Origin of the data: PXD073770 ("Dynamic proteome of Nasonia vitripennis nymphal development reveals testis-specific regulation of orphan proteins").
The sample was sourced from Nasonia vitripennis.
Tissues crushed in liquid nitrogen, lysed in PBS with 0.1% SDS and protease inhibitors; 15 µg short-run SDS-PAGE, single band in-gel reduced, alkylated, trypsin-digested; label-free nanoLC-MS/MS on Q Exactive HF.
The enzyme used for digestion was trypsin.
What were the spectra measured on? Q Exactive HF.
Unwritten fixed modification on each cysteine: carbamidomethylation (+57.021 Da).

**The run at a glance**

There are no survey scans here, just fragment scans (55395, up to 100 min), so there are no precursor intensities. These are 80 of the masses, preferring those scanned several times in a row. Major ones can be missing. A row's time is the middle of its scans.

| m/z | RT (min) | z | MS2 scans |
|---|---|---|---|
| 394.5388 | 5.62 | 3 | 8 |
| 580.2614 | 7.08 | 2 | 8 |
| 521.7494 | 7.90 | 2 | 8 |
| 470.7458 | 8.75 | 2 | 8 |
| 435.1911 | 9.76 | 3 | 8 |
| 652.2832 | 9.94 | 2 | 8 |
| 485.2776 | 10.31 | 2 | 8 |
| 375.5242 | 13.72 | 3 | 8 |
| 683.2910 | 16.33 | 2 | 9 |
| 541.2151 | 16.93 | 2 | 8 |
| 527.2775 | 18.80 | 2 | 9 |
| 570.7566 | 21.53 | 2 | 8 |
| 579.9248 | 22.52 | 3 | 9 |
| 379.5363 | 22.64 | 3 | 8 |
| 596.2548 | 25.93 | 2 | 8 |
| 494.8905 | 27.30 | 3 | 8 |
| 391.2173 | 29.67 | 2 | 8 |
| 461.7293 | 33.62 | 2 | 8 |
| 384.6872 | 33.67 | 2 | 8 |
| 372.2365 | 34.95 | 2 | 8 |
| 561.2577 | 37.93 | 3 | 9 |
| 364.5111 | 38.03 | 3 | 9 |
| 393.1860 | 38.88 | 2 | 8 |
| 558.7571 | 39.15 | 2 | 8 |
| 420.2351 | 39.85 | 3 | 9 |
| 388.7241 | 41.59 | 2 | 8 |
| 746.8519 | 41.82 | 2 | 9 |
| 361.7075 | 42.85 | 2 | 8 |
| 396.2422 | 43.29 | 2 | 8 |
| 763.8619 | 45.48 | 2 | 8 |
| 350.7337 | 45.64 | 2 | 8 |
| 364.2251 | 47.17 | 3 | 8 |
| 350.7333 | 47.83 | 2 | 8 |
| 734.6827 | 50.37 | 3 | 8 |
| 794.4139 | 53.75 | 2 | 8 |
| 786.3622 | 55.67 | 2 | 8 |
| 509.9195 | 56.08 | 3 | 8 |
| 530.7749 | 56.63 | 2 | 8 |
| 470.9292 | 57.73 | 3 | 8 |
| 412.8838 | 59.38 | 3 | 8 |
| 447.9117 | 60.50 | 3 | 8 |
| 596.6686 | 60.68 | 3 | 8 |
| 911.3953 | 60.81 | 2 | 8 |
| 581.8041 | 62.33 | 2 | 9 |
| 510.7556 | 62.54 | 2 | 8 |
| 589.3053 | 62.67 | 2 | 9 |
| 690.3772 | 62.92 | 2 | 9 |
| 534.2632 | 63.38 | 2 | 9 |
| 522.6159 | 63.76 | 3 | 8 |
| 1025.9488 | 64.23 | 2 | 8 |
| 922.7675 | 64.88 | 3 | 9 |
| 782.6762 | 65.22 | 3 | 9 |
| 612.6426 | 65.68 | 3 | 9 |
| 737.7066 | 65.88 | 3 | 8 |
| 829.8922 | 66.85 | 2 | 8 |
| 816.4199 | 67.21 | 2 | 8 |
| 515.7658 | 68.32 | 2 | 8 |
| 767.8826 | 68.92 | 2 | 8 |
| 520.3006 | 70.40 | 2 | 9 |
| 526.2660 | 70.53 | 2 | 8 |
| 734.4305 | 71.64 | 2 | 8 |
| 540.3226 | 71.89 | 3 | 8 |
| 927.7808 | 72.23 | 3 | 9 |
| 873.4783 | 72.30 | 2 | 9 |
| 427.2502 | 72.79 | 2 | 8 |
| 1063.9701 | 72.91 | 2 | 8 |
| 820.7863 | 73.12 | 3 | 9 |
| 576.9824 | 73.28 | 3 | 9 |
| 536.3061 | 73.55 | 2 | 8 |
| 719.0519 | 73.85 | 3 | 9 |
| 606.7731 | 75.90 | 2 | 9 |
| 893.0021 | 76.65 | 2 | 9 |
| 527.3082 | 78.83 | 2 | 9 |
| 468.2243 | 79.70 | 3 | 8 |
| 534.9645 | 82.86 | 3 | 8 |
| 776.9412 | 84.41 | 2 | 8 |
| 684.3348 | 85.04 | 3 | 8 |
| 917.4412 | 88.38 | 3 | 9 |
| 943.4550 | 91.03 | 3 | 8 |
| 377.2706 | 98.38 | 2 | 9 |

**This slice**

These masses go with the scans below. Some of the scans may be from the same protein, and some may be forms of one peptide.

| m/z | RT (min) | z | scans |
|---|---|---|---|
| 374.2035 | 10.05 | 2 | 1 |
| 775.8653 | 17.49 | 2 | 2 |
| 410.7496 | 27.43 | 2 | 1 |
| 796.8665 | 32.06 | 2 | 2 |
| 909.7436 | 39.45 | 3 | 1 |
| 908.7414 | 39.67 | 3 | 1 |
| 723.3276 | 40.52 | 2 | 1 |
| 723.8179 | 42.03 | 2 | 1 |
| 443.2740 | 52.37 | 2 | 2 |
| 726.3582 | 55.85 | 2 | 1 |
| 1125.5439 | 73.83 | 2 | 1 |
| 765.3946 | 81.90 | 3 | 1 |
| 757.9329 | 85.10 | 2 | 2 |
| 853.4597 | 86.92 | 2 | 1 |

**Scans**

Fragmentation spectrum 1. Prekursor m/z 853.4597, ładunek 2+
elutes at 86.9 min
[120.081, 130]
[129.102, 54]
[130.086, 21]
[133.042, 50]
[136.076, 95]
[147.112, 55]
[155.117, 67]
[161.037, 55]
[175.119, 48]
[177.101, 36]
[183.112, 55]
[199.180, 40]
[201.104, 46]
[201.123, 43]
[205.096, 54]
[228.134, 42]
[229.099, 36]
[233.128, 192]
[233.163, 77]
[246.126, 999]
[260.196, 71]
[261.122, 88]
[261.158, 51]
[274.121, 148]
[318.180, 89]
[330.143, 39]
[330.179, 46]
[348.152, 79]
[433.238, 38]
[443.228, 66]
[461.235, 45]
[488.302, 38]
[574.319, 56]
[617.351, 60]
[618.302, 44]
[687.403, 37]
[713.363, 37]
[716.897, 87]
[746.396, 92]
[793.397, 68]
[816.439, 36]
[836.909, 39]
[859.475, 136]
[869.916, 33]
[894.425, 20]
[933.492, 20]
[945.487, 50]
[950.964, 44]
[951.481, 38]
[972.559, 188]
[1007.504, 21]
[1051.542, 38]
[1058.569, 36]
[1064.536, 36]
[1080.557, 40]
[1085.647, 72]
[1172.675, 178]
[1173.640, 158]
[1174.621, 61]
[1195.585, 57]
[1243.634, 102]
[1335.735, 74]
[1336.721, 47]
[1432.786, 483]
Fragment annotation:
  147.11 y_1 +K
  260.20 y_2 +I
  488.30 y_4 +LD
  617.35 y_5 +E
  746.40 y_6 +E
  859.48 y_7 +L
  972.56 y_8 +L
  1085.65 y_9 +I
  1172.68 y_10 +S
  1335.74 y_11 +Y
  1432.79 y_12 +P
  716.90 y_12++
  274.12 b_2 +CI
  129.10 y_1-H2O
  130.09 y_1-NH3
  133.04 a_1
  246.13 a_2
  183.11 internal SI-H2O
  201.12 internal SI
  233.13 internal PY-CO
  261.12 internal PY
  330.14 internal PYS-H2O
  348.15 internal PYS
  461.24 internal IPYS
  574.32 internal PYSIL
  687.40 internal PYSILL
  136.08 imm(Y)
Likeliest peptide: CIPYSILLEELDIK
Conf.: very strong, 99%
Other possibilities: none found
From: PCI domain-containing protein (100115735, A0A7M7LV30)

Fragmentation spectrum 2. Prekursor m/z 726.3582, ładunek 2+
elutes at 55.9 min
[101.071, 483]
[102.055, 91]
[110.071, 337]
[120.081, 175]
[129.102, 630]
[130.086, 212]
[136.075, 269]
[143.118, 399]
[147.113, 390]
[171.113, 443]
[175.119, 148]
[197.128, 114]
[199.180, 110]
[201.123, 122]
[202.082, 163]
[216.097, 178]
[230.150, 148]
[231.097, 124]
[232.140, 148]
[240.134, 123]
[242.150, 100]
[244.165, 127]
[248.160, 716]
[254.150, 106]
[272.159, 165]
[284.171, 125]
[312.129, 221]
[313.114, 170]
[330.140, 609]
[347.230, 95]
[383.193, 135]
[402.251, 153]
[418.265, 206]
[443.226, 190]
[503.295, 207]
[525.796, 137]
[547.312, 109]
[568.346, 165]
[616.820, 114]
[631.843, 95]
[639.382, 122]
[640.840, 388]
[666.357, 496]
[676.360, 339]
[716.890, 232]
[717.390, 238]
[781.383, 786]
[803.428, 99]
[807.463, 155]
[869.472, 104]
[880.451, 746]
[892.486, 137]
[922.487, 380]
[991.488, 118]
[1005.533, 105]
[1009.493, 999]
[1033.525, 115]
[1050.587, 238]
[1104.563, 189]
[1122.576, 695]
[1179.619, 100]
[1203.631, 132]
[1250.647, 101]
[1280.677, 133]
Fragment annotation:
  175.12 y_1 +R
  232.14 y_2 +G
  503.30 y_5 +TGL
  666.36 y_6 +Y
  781.38 y_7 +D
  880.45 y_8 +V
  1009.49 y_9 +E
  1122.58 y_10 +L
  1250.65 y_11 +Q
  202.08 b_2 +NS
  330.14 b_3 +Q
  443.23 b_4 +L
  991.49 y_9-H2O
  1104.56 y_10-H2O
  616.82 y_11-H2O++
  312.13 b_3-H2O
  313.11 b_3-NH3
  143.12 internal GL-CO
  171.11 internal GL
  216.10 internal SQ
  242.15 internal QL
  254.15 internal TGL-H2O
  272.16 internal TGL
  101.07 imm(Q)
  102.06 imm(E)
  136.08 imm(Y)
Likeliest peptide: NSQLEVDYTGLGR
Conf.: very strong, 99%
Other possibilities: none found
From: PCI domain-containing protein (100115735, A0A7M7LV30)

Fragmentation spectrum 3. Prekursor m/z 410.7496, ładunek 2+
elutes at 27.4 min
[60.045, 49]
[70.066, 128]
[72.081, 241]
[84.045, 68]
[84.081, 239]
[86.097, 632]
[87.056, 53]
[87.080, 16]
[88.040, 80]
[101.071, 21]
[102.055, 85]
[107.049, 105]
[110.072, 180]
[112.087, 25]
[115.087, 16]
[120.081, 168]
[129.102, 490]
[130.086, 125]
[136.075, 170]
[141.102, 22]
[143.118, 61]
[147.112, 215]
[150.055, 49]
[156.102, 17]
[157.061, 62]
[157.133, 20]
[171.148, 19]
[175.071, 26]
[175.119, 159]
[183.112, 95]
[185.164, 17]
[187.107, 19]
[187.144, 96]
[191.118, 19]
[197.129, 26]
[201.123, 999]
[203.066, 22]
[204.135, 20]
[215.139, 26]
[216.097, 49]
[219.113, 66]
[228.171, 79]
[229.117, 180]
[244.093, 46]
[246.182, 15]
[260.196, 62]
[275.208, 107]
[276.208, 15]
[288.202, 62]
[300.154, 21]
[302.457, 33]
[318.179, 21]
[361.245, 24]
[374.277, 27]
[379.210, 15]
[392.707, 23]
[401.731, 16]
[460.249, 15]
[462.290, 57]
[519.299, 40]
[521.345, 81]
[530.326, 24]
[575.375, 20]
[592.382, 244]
Fragment annotation:
  147.11 y_1 +K
  275.21 y_2 +K
  374.28 y_3 +V
  521.35 y_4 +F
  592.38 y_5 +A
  229.12 b_2 +DI
  300.15 b_3 +A
  129.10 y_1-H2O
  130.09 y_1-NH3
  88.04 a_1
  201.12 a_2
  191.12 internal AF-CO
  219.11 internal AF
  228.17 internal VK
  318.18 internal AFV
  72.08 imm(V)
  84.08 imm(K-NH3)
  86.10 imm(L/I)
  120.08 imm(F)
Likeliest peptide: DIAFVKK
Conf.: strong, 95%
Other possibilities: none found
From: PCI domain-containing protein (100115735, A0A7M7LV30)

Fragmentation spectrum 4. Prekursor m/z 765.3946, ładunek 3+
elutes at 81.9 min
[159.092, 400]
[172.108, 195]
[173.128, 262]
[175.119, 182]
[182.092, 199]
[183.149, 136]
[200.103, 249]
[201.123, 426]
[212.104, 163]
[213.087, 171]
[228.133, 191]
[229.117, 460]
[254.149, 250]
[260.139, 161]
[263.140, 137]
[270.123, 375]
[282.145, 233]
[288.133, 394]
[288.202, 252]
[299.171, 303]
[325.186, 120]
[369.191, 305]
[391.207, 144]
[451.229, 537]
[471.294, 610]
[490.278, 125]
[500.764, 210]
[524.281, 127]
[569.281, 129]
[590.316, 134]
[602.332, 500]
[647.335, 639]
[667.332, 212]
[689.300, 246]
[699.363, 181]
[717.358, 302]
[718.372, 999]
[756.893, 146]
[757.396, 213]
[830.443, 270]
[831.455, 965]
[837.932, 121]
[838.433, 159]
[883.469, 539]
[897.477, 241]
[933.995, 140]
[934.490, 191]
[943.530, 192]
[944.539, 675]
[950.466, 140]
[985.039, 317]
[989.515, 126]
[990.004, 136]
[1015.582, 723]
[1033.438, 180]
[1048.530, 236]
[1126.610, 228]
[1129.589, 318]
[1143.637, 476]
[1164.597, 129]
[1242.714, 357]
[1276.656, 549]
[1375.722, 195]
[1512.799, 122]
Fragment annotation:
  471.29 y_4
  602.33 y_5 +M
  717.36 y_6 +D
  830.44 y_7 +L
  943.53 y_8 +L
  1129.59 y_10 +GE
  1276.66 y_11 +F
  1375.72 y_12 +V
  1512.80 y_13 +H
  756.89 y_13++
  883.47 y_16++ +PGV
  934.00 y_17++ +T
  200.10 b_2 +QA
  299.17 b_3 +V
  989.52 y_18-H2O++
  990.00 y_18-NH3++
  182.09 b_2-H2O
  282.15 b_3-NH3
  451.23 b_9-H2O++
  500.76 b_10-H2O++
  667.33 b_13-H2O++
  837.93 b_16-H2O++
  172.11 a_2
  254.15 internal PGV
  325.19 internal PNI
  391.21 internal PGVH
  490.28 internal PGVHV
  757.40 y_13++ 13C
  838.43 b_16-H2O++ 13C
  934.49 y_17++ 13C
Likeliest peptide: QAVETPGVHVFGELLDMPNIK
Conf.: strong, 90%
Other possibilities: none found
From: PCI domain-containing protein (100115735, A0A7M7LV30)
Likely also present: WTVQALLAGSDQLK, charge 2, m/z 765.42; its peaks: b_2 288.13, y_5 590.32, y_6 647.34, y_7 718.37, y_8 831.46, y_9 944.54, y_10 1015.58, y_11 1143.64

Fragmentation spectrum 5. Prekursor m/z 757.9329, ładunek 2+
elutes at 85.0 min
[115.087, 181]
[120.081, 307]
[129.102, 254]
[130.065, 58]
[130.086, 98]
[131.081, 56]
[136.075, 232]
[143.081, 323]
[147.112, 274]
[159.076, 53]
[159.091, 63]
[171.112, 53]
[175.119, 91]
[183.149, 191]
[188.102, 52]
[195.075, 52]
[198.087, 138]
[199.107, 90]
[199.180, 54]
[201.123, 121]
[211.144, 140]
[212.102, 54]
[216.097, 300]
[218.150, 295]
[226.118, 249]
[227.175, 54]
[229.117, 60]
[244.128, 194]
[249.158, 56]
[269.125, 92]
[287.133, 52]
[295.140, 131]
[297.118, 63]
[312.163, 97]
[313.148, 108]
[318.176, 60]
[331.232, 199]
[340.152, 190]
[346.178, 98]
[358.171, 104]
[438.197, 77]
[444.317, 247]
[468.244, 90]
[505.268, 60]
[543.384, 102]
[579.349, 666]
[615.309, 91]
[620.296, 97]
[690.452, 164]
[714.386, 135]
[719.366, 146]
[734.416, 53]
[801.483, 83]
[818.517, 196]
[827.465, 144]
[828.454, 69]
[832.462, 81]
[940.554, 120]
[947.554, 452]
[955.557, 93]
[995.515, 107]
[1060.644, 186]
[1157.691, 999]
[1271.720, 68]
Fragment annotation:
  147.11 y_1 +K
  218.15 y_2 +A
  331.23 y_3 +L
  444.32 y_4 +L
  543.38 y_5 +V
  690.45 y_6 +F
  818.52 y_7 +Q
  947.55 y_8 +E
  1060.64 y_9 +L
  1157.69 y_10 +P
  579.35 y_10++
  143.08 b_2 +AA
  244.13 b_3 +T
  358.17 b_4 +N
  129.10 y_1-H2O
  130.09 y_1-NH3
  201.12 y_2-NH3
  801.48 y_7-NH3
  226.12 b_3-H2O
  438.20 b_5-NH3
  115.09 a_2
  183.15 internal PL-CO
  188.10 internal TN-CO
  198.09 internal TN-H2O
  199.18 internal LL-CO
  211.14 internal PL
  212.10 internal NP
  216.10 internal TN
  227.18 internal LL
  269.13 internal ATN-H2O
  287.13 internal ATN
  295.14 internal TNP-H2O
  313.15 internal TNP
  468.24 internal PLEQ
  615.31 internal PLEQF
  120.08 imm(F)
Likeliest peptide: AATNPLEQFVLLAK
Conf.: very strong, 99%
Other possibilities: none found
From: PCI domain-containing protein (100115735, A0A7M7LV30)

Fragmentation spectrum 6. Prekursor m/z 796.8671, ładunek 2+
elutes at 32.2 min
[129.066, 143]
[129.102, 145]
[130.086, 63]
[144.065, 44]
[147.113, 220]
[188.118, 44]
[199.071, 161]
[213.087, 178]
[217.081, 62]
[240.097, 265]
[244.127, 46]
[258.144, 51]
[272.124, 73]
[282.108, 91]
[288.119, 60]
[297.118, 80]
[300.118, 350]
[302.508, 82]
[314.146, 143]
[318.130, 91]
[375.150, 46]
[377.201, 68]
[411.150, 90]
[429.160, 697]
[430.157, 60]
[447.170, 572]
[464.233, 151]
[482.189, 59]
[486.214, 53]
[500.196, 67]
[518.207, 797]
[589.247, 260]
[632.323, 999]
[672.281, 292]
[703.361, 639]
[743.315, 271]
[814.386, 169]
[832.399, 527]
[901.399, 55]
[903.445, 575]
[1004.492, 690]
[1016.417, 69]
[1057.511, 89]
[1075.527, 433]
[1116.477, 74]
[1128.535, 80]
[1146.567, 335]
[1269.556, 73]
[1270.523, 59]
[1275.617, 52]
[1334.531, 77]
Fragment annotation:
  147.11 y_1 +K
  377.20 y_3 +TE
  464.23 y_4 +S
  632.32 y_6 +PA
  703.36 y_7 +A
  832.40 y_8 +E
  903.45 y_9 +A
  1004.49 y_10 +T
  1075.53 y_11 +A
  1146.57 y_12 +A
  1275.62 y_13 +E
  144.07 b_1 +(+42.01)-T
  318.13 b_3 +SS
  447.17 b_4 +E
  518.21 b_5 +A
  589.25 b_6 +A
  129.10 y_1-H2O
  130.09 y_1-NH3
  258.14 y_2-H2O
  814.39 y_8-H2O
  1057.51 y_11-H2O
  1128.54 y_12-H2O
  213.09 b_2-H2O
  300.12 b_3-H2O
  429.16 b_4-H2O
  500.20 b_5-H2O
  672.28 b_7-H2O
  743.32 b_8-H2O
  199.07 internal SE-H2O
  217.08 internal SE
  244.13 internal AAT
  272.12 internal EAA
  288.12 internal SEA
  375.15 internal SSEA
Likeliest peptide: (+42.01)-TSSEAATAEAPASTEK
Conf.: very strong, 99%
Other possibilities: none found
From: PCI domain-containing protein (100115735, A0A7M7LV30)

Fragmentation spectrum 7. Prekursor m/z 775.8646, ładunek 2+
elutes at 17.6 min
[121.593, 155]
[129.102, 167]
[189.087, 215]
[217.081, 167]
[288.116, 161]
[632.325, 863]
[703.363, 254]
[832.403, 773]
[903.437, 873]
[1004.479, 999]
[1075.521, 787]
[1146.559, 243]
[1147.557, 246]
Against scan 6, the neutral mass is about 42.01 Da lighter. Recurring here: that scan's y_6, y_7, y_8, y_9, y_10, y_11 and y_12.
Fragment annotation:
  632.33 y_6
  703.36 y_7 +A
  832.40 y_8 +E
  903.44 y_9 +A
  1004.48 y_10 +T
  1075.52 y_11 +A
  1146.56 y_12 +A
  189.09 b_2 +TS
  129.10 y_1-H2O
  217.08 internal SE
  288.12 internal SEA
  1147.56 y_12 13C
Likeliest peptide: TSSEAATAEAPASTEK
Conf.: very strong, 99%
Other possibilities: none found
From: PCI domain-containing protein (100115735, A0A7M7LV30)

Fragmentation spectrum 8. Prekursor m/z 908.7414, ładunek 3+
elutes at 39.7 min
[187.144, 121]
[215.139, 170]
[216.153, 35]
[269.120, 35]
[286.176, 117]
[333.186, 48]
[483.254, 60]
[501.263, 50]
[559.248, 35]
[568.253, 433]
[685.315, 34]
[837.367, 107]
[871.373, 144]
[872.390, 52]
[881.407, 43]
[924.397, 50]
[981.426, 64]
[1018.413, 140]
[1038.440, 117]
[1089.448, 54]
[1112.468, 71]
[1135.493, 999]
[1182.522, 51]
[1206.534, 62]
Fragment annotation:
  333.19 y_3 +ASR
  837.37 y_9
  924.40 y_10 +S
  981.43 y_11 +G
  1038.44 y_12 +G
  1135.49 y_13 +P
  568.25 y_13++
  1206.53 y_14 +A
  1112.47 y_24++
  215.14 b_2 +TI
  286.18 b_3 +A
  501.26 b_5 +SQ
  559.25 y_13-H2O++
  483.25 b_5-H2O
  187.14 a_2
Likeliest peptide: TIASQPGSSLQDADM(+15.99)APGGSGSGTSDASR
Conf.: strong, 90%
Other possibilities: none found
From: PCI domain-containing protein (100115735, A0A7M7LV30)

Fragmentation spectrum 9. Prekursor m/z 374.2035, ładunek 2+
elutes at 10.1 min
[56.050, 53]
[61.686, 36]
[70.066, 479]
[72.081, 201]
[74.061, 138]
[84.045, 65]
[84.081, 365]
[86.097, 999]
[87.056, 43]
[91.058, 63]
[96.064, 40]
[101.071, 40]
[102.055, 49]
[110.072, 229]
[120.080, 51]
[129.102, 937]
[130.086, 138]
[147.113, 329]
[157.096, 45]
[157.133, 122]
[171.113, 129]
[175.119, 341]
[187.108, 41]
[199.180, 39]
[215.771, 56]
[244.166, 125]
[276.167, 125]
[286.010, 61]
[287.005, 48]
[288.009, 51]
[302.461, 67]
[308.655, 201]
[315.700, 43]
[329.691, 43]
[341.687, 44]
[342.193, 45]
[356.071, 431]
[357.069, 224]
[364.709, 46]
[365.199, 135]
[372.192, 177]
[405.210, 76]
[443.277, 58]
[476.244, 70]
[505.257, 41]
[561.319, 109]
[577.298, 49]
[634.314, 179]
Fragment annotation:
  175.12 y_1 +R
  276.17 y_2 +T
  405.21 y_3 +E
  476.24 y_4 +A
  577.30 y_5 +T
  634.31 y_6 +G
  171.11 b_2 +LG
  308.66 y_6-H2O++
  244.17 a_3
  365.20 precursor-H2O++
  74.06 imm(T)
  84.05 imm(E-H2O)
  86.10 imm(L/I)
  102.06 imm(E)
Likeliest peptide: LGTAETR
Conf.: very strong, 99%
Other possibilities: none found
From: Ig-like domain-containing protein (100121356, A0A7M7GEW9)

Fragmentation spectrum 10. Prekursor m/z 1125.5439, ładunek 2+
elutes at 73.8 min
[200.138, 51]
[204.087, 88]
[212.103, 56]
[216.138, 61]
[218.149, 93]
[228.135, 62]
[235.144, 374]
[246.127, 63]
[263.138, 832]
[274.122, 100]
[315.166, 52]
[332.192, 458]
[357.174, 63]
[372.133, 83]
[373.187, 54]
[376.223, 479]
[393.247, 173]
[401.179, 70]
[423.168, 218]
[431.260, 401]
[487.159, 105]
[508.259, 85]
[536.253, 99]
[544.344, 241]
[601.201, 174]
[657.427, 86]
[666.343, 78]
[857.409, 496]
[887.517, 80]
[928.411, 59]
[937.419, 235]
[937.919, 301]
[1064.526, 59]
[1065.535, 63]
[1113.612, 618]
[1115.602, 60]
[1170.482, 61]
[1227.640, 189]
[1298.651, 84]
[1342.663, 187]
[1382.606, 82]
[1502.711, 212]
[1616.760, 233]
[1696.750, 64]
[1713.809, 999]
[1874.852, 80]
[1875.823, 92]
Fragment annotation:
  218.15 y_2 +AK
  332.19 y_3 +N
  431.26 y_4 +V
  544.34 y_5 +L
  657.43 y_6 +L
  887.52 y_8 +TE
  1113.61 y_10 +PE
  1502.71 y_13 +CDN
  1616.76 y_14 +N
  1713.81 y_15 +P
  857.41 y_15++
  937.42 y_16++ +C
  263.14 b_2 +YV
  376.22 b_3 +L
  536.25 b_4 +C
  200.14 y_2-H2O
  315.17 y_3-NH3
  928.41 y_16-H2O++
  235.14 a_2
  508.26 a_4
  212.10 internal PN
  246.13 internal LC-CO
  274.12 internal LC
  372.13 internal CPN
  373.19 internal VLC
  487.16 internal PNCD
  601.20 internal PNCDN
  937.92 y_16++ 13C
Likeliest peptide: YVLCPNCDNPETELLVNAK at M+1
Conf.: strong, 90%
Other possibilities: none found
From: Eukaryotic translation initiation factor 5 (A0A7M7QHD9)

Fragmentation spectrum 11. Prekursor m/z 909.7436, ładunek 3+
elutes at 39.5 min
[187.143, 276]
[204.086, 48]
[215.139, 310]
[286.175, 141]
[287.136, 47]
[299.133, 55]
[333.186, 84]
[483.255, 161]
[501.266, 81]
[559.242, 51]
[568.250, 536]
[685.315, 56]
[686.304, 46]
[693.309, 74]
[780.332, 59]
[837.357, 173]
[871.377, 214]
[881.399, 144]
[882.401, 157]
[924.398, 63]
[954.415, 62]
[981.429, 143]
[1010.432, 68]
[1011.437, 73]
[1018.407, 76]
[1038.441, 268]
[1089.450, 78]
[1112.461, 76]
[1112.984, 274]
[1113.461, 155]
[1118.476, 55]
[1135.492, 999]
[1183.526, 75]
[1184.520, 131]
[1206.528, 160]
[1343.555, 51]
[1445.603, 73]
Fragment annotation:
  333.19 y_3 +ASR
  693.31 y_7
  837.36 y_9 +GS
  924.40 y_10 +S
  981.43 y_11 +G
  1038.44 y_12 +G
  1135.49 y_13 +P
  568.25 y_13++
  1206.53 y_14 +A
  1112.46 y_24++
  215.14 b_2 +TI
  286.18 b_3 +A
  501.27 b_5 +SQ
  1118.48 y_13-NH3
  559.24 y_13-H2O++
  483.26 b_5-H2O
  187.14 a_2
  287.14 internal ASQ
  299.13 internal PGGS
Likeliest peptide: TIASQPGSSLQDADM(+15.99)APGGSGSGTSDASR at M+3
Conf.: weak, 55%
Other possibilities: TIASQP(+15.99)GSSLQDADMAPGGSGSGTSDASR at M+3, very weak, 30%
Too few site-determining ions to place the modification firmly.
From: PCI domain-containing protein (100115735, A0A7M7LV30)

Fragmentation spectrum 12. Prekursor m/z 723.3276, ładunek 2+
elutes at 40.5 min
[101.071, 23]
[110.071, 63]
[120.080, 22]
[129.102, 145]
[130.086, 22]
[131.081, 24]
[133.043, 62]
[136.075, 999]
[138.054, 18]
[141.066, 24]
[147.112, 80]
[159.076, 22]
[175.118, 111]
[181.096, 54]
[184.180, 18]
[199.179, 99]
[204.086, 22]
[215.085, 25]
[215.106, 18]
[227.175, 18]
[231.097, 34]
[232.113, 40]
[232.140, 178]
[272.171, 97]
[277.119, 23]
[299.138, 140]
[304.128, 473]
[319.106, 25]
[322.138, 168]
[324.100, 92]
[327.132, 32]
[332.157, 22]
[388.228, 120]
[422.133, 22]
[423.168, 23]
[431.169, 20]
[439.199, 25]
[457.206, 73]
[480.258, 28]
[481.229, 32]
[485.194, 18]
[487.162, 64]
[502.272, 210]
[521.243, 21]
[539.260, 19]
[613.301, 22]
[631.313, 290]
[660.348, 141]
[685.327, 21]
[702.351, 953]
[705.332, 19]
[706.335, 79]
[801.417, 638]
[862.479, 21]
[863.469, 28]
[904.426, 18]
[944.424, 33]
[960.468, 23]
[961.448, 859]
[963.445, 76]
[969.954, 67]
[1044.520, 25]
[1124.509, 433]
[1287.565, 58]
Fragment annotation:
  175.12 y_1 +R
  232.14 y_2 +G
  388.23 y_4 +GV
  502.27 y_5 +N
  631.31 y_6 +E
  702.35 y_7 +A
  801.42 y_8 +V
  961.45 y_9 +C
  481.23 y_9++
  1124.51 y_10 +Y
  1287.57 y_11 +Y
  159.08 b_2 +GT
  322.14 b_3 +Y
  613.30 y_6-H2O
  685.33 y_7-NH3
  944.42 y_9-NH3
  141.07 b_2-H2O
  304.13 b_3-H2O
  131.08 a_2
  299.14 internal YY-CO
  324.10 internal YC
  327.13 internal YY
  423.17 internal YCV
  487.16 internal YYC
  133.04 imm(C(cam))
  136.08 imm(Y)
Likeliest peptide: GTYYCVAENGVGR
Conf.: very strong, 99%
Other possibilities: none found
From: Ig-like domain-containing protein (100121356, A0A7M7GEW9)

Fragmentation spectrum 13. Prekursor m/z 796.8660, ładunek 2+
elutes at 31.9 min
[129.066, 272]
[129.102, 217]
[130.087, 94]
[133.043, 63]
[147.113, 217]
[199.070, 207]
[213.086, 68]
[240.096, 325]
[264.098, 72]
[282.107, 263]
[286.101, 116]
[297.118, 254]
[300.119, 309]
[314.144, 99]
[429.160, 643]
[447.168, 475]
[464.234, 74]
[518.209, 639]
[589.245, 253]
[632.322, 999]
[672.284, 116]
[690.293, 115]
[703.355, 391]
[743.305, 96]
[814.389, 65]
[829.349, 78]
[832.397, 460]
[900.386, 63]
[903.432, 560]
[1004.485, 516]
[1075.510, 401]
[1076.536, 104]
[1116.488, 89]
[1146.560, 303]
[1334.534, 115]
The same precursor as scan 6 and at about the same time. The peaks in common include that scan's y_4, y_6, y_7, y_8, y_9, y_10, y_11 and y_12.
Fragment annotation:
  147.11 y_1 +K
  464.23 y_4 +STE
  632.32 y_6 +PA
  703.36 y_7 +A
  832.40 y_8 +E
  903.43 y_9 +A
  1004.49 y_10 +T
  1075.51 y_11 +A
  1146.56 y_12 +A
  447.17 b_4
  518.21 b_5 +A
  589.25 b_6 +A
  690.29 b_7 +T
  129.10 y_1-H2O
  130.09 y_1-NH3
  814.39 y_8-H2O
  213.09 b_2-H2O
  300.12 b_3-H2O
  429.16 b_4-H2O
  672.28 b_7-H2O
Likeliest peptide: (+42.01)-TSSEAATAEAPASTEK
Conf.: very strong, 99%
Other possibilities: none found
From: PCI domain-containing protein (100115735, A0A7M7LV30)

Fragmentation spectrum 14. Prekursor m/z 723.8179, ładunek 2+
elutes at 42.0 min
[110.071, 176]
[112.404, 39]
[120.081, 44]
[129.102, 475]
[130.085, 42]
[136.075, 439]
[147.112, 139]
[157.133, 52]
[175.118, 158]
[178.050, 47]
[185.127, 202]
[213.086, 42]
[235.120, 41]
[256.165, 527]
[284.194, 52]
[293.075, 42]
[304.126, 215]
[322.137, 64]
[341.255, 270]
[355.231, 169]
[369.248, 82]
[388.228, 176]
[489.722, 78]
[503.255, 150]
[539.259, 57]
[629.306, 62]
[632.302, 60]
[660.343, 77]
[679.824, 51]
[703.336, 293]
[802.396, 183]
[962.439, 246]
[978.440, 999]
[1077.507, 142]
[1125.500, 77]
Compared with scan 12, this peptide measures about 0.98 Da heavier. Recurring here: scan 12's b_3, y_1 and y_4. Moved by the same mass: scan 12's y_5 to 503.26, y_6 to 632.30, y_7 to 703.34, y_8 to 802.40, y_9 to 962.44.
Fragment annotation:
  175.12 y_1 +R
  388.23 y_4 +GVG
  503.26 y_5 +N(+0.98)
  632.30 y_6 +E
  703.34 y_7 +A
  802.40 y_8 +V
  962.44 y_9 +C
  1125.50 y_10 +Y
  322.14 b_3 +GTY
  304.13 b_3-H2O
  136.08 imm(Y)
Likeliest peptide: GTYYCVAEN(+0.98)GVGR
Conf.: very strong, 99%
Other possibilities: none found
From: Ig-like domain-containing protein (100121356, A0A7M7GEW9)

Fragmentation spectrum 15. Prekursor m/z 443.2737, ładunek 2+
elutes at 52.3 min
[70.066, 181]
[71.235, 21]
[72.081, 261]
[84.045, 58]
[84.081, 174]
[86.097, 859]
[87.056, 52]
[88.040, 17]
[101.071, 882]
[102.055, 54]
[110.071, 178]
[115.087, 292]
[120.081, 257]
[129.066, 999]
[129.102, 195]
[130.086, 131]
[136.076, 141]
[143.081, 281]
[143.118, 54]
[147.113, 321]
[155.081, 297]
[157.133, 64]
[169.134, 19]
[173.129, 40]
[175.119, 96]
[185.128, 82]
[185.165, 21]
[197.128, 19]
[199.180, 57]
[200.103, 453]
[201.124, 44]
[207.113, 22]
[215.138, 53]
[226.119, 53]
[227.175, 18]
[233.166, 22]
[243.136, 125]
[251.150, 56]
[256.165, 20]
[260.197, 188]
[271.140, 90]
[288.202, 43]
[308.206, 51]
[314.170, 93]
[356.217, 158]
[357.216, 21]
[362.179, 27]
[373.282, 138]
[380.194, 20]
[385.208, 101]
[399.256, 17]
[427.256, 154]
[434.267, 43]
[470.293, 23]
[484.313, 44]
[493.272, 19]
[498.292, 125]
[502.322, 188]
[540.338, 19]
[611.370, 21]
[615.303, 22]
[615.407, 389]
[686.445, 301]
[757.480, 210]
Fragment annotation:
  147.11 y_1 +K
  260.20 y_2 +I
  373.28 y_3 +L
  502.32 y_4 +E
  615.41 y_5 +L
  308.21 y_5++
  686.45 y_6 +A
  757.48 y_7 +A
  129.07 b_2 +GA
  200.10 b_3 +A
  271.14 b_4 +A
  129.10 y_1-H2O
  130.09 y_1-NH3
  484.31 y_4-H2O
  101.07 a_2
  434.27 precursor-H2O++
  115.09 internal AA-CO
  143.08 internal AA
  157.13 internal AL-CO
  185.13 internal AL
  199.18 internal LI-CO
  227.18 internal LI
  256.17 internal AAL
  314.17 internal ALE
  356.22 internal LEL
  385.21 internal AALE
  427.26 internal ALEL
  84.05 imm(E-H2O)
  84.08 imm(K-NH3)
  86.10 imm(L/I)
  102.06 imm(E)
Likeliest peptide: GAAALELIK
Conf.: very strong, 99%
Other possibilities: none found
From: PCI domain-containing protein (100115735, A0A7M7LV30)

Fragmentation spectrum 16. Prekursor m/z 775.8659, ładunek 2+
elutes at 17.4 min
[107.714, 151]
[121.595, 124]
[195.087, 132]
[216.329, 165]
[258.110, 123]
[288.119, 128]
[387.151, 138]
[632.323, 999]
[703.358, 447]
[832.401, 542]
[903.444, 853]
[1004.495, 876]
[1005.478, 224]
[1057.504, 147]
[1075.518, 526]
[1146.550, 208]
Same precursor as scan 7 and at about the same time. The peaks in common include that scan's y_6, y_7, y_8, y_9, y_10, y_11 and y_12.
Fragment annotation:
  632.32 y_6
  703.36 y_7 +A
  832.40 y_8 +E
  903.44 y_9 +A
  1004.50 y_10 +T
  1075.52 y_11 +A
  1146.55 y_12 +A
  1057.50 y_11-H2O
  258.11 b_3-H2O
  387.15 b_4-H2O
  288.12 internal SEA
Likeliest peptide: TSSEAATAEAPASTEK
Conf.: strong, 90%
Other possibilities: none found
From: PCI domain-containing protein (100115735, A0A7M7LV30)

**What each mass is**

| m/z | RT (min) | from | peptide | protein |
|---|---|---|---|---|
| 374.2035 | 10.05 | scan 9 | LGTAETR | Ig-like domain-containing protein (A0A7M7GEW9) |
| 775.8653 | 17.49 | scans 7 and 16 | TSSEAATAEAPASTEK | PCI domain-containing protein (A0A7M7LV30) |
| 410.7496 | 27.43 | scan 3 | DIAFVKK | PCI domain-containing protein (A0A7M7LV30) |
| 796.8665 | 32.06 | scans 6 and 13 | (+42.01)-TSSEAATAEAPASTEK | PCI domain-containing protein (A0A7M7LV30) |
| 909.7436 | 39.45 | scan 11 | TIASQPGSSLQDADM(+15.99)APGGSGSGTSDASR at M+3 (site uncertain) | PCI domain-containing protein (A0A7M7LV30) |
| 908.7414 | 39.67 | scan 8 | TIASQPGSSLQDADM(+15.99)APGGSGSGTSDASR | PCI domain-containing protein (A0A7M7LV30) |
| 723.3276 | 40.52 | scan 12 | GTYYCVAENGVGR | Ig-like domain-containing protein (A0A7M7GEW9) |
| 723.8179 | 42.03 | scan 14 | GTYYCVAEN(+0.98)GVGR | Ig-like domain-containing protein (A0A7M7GEW9) |
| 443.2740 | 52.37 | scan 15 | GAAALELIK | PCI domain-containing protein (A0A7M7LV30) |
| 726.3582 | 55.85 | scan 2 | NSQLEVDYTGLGR | PCI domain-containing protein (A0A7M7LV30) |
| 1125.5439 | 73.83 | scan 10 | YVLCPNCDNPETELLVNAK at M+1 | Eukaryotic translation initiation factor 5 (A0A7M7QHD9) |
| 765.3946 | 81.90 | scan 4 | QAVETPGVHVFGELLDMPNIK | PCI domain-containing protein (A0A7M7LV30) |
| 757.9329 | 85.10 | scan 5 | AATNPLEQFVLLAK | PCI domain-containing protein (A0A7M7LV30) |
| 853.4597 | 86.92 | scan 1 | CIPYSILLEELDIK | PCI domain-containing protein (A0A7M7LV30) |

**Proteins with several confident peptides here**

- Scans 1, 2, 3, 4, 5, 6, 7, 8, 11, 13, 15 and 16: 8 peptides of PCI domain-containing protein (100115735, A0A7M7LV30). These scans cover residues 2-31, 35-64, 121-134, 160-172 and 224-259 of its 297 residues.
- Scans 9, 12 and 14: 2 peptides of Ig-like domain-containing protein (100121356, A0A7M7GEW9). These scans cover residues 196-208 and 305-311 of its 361 residues.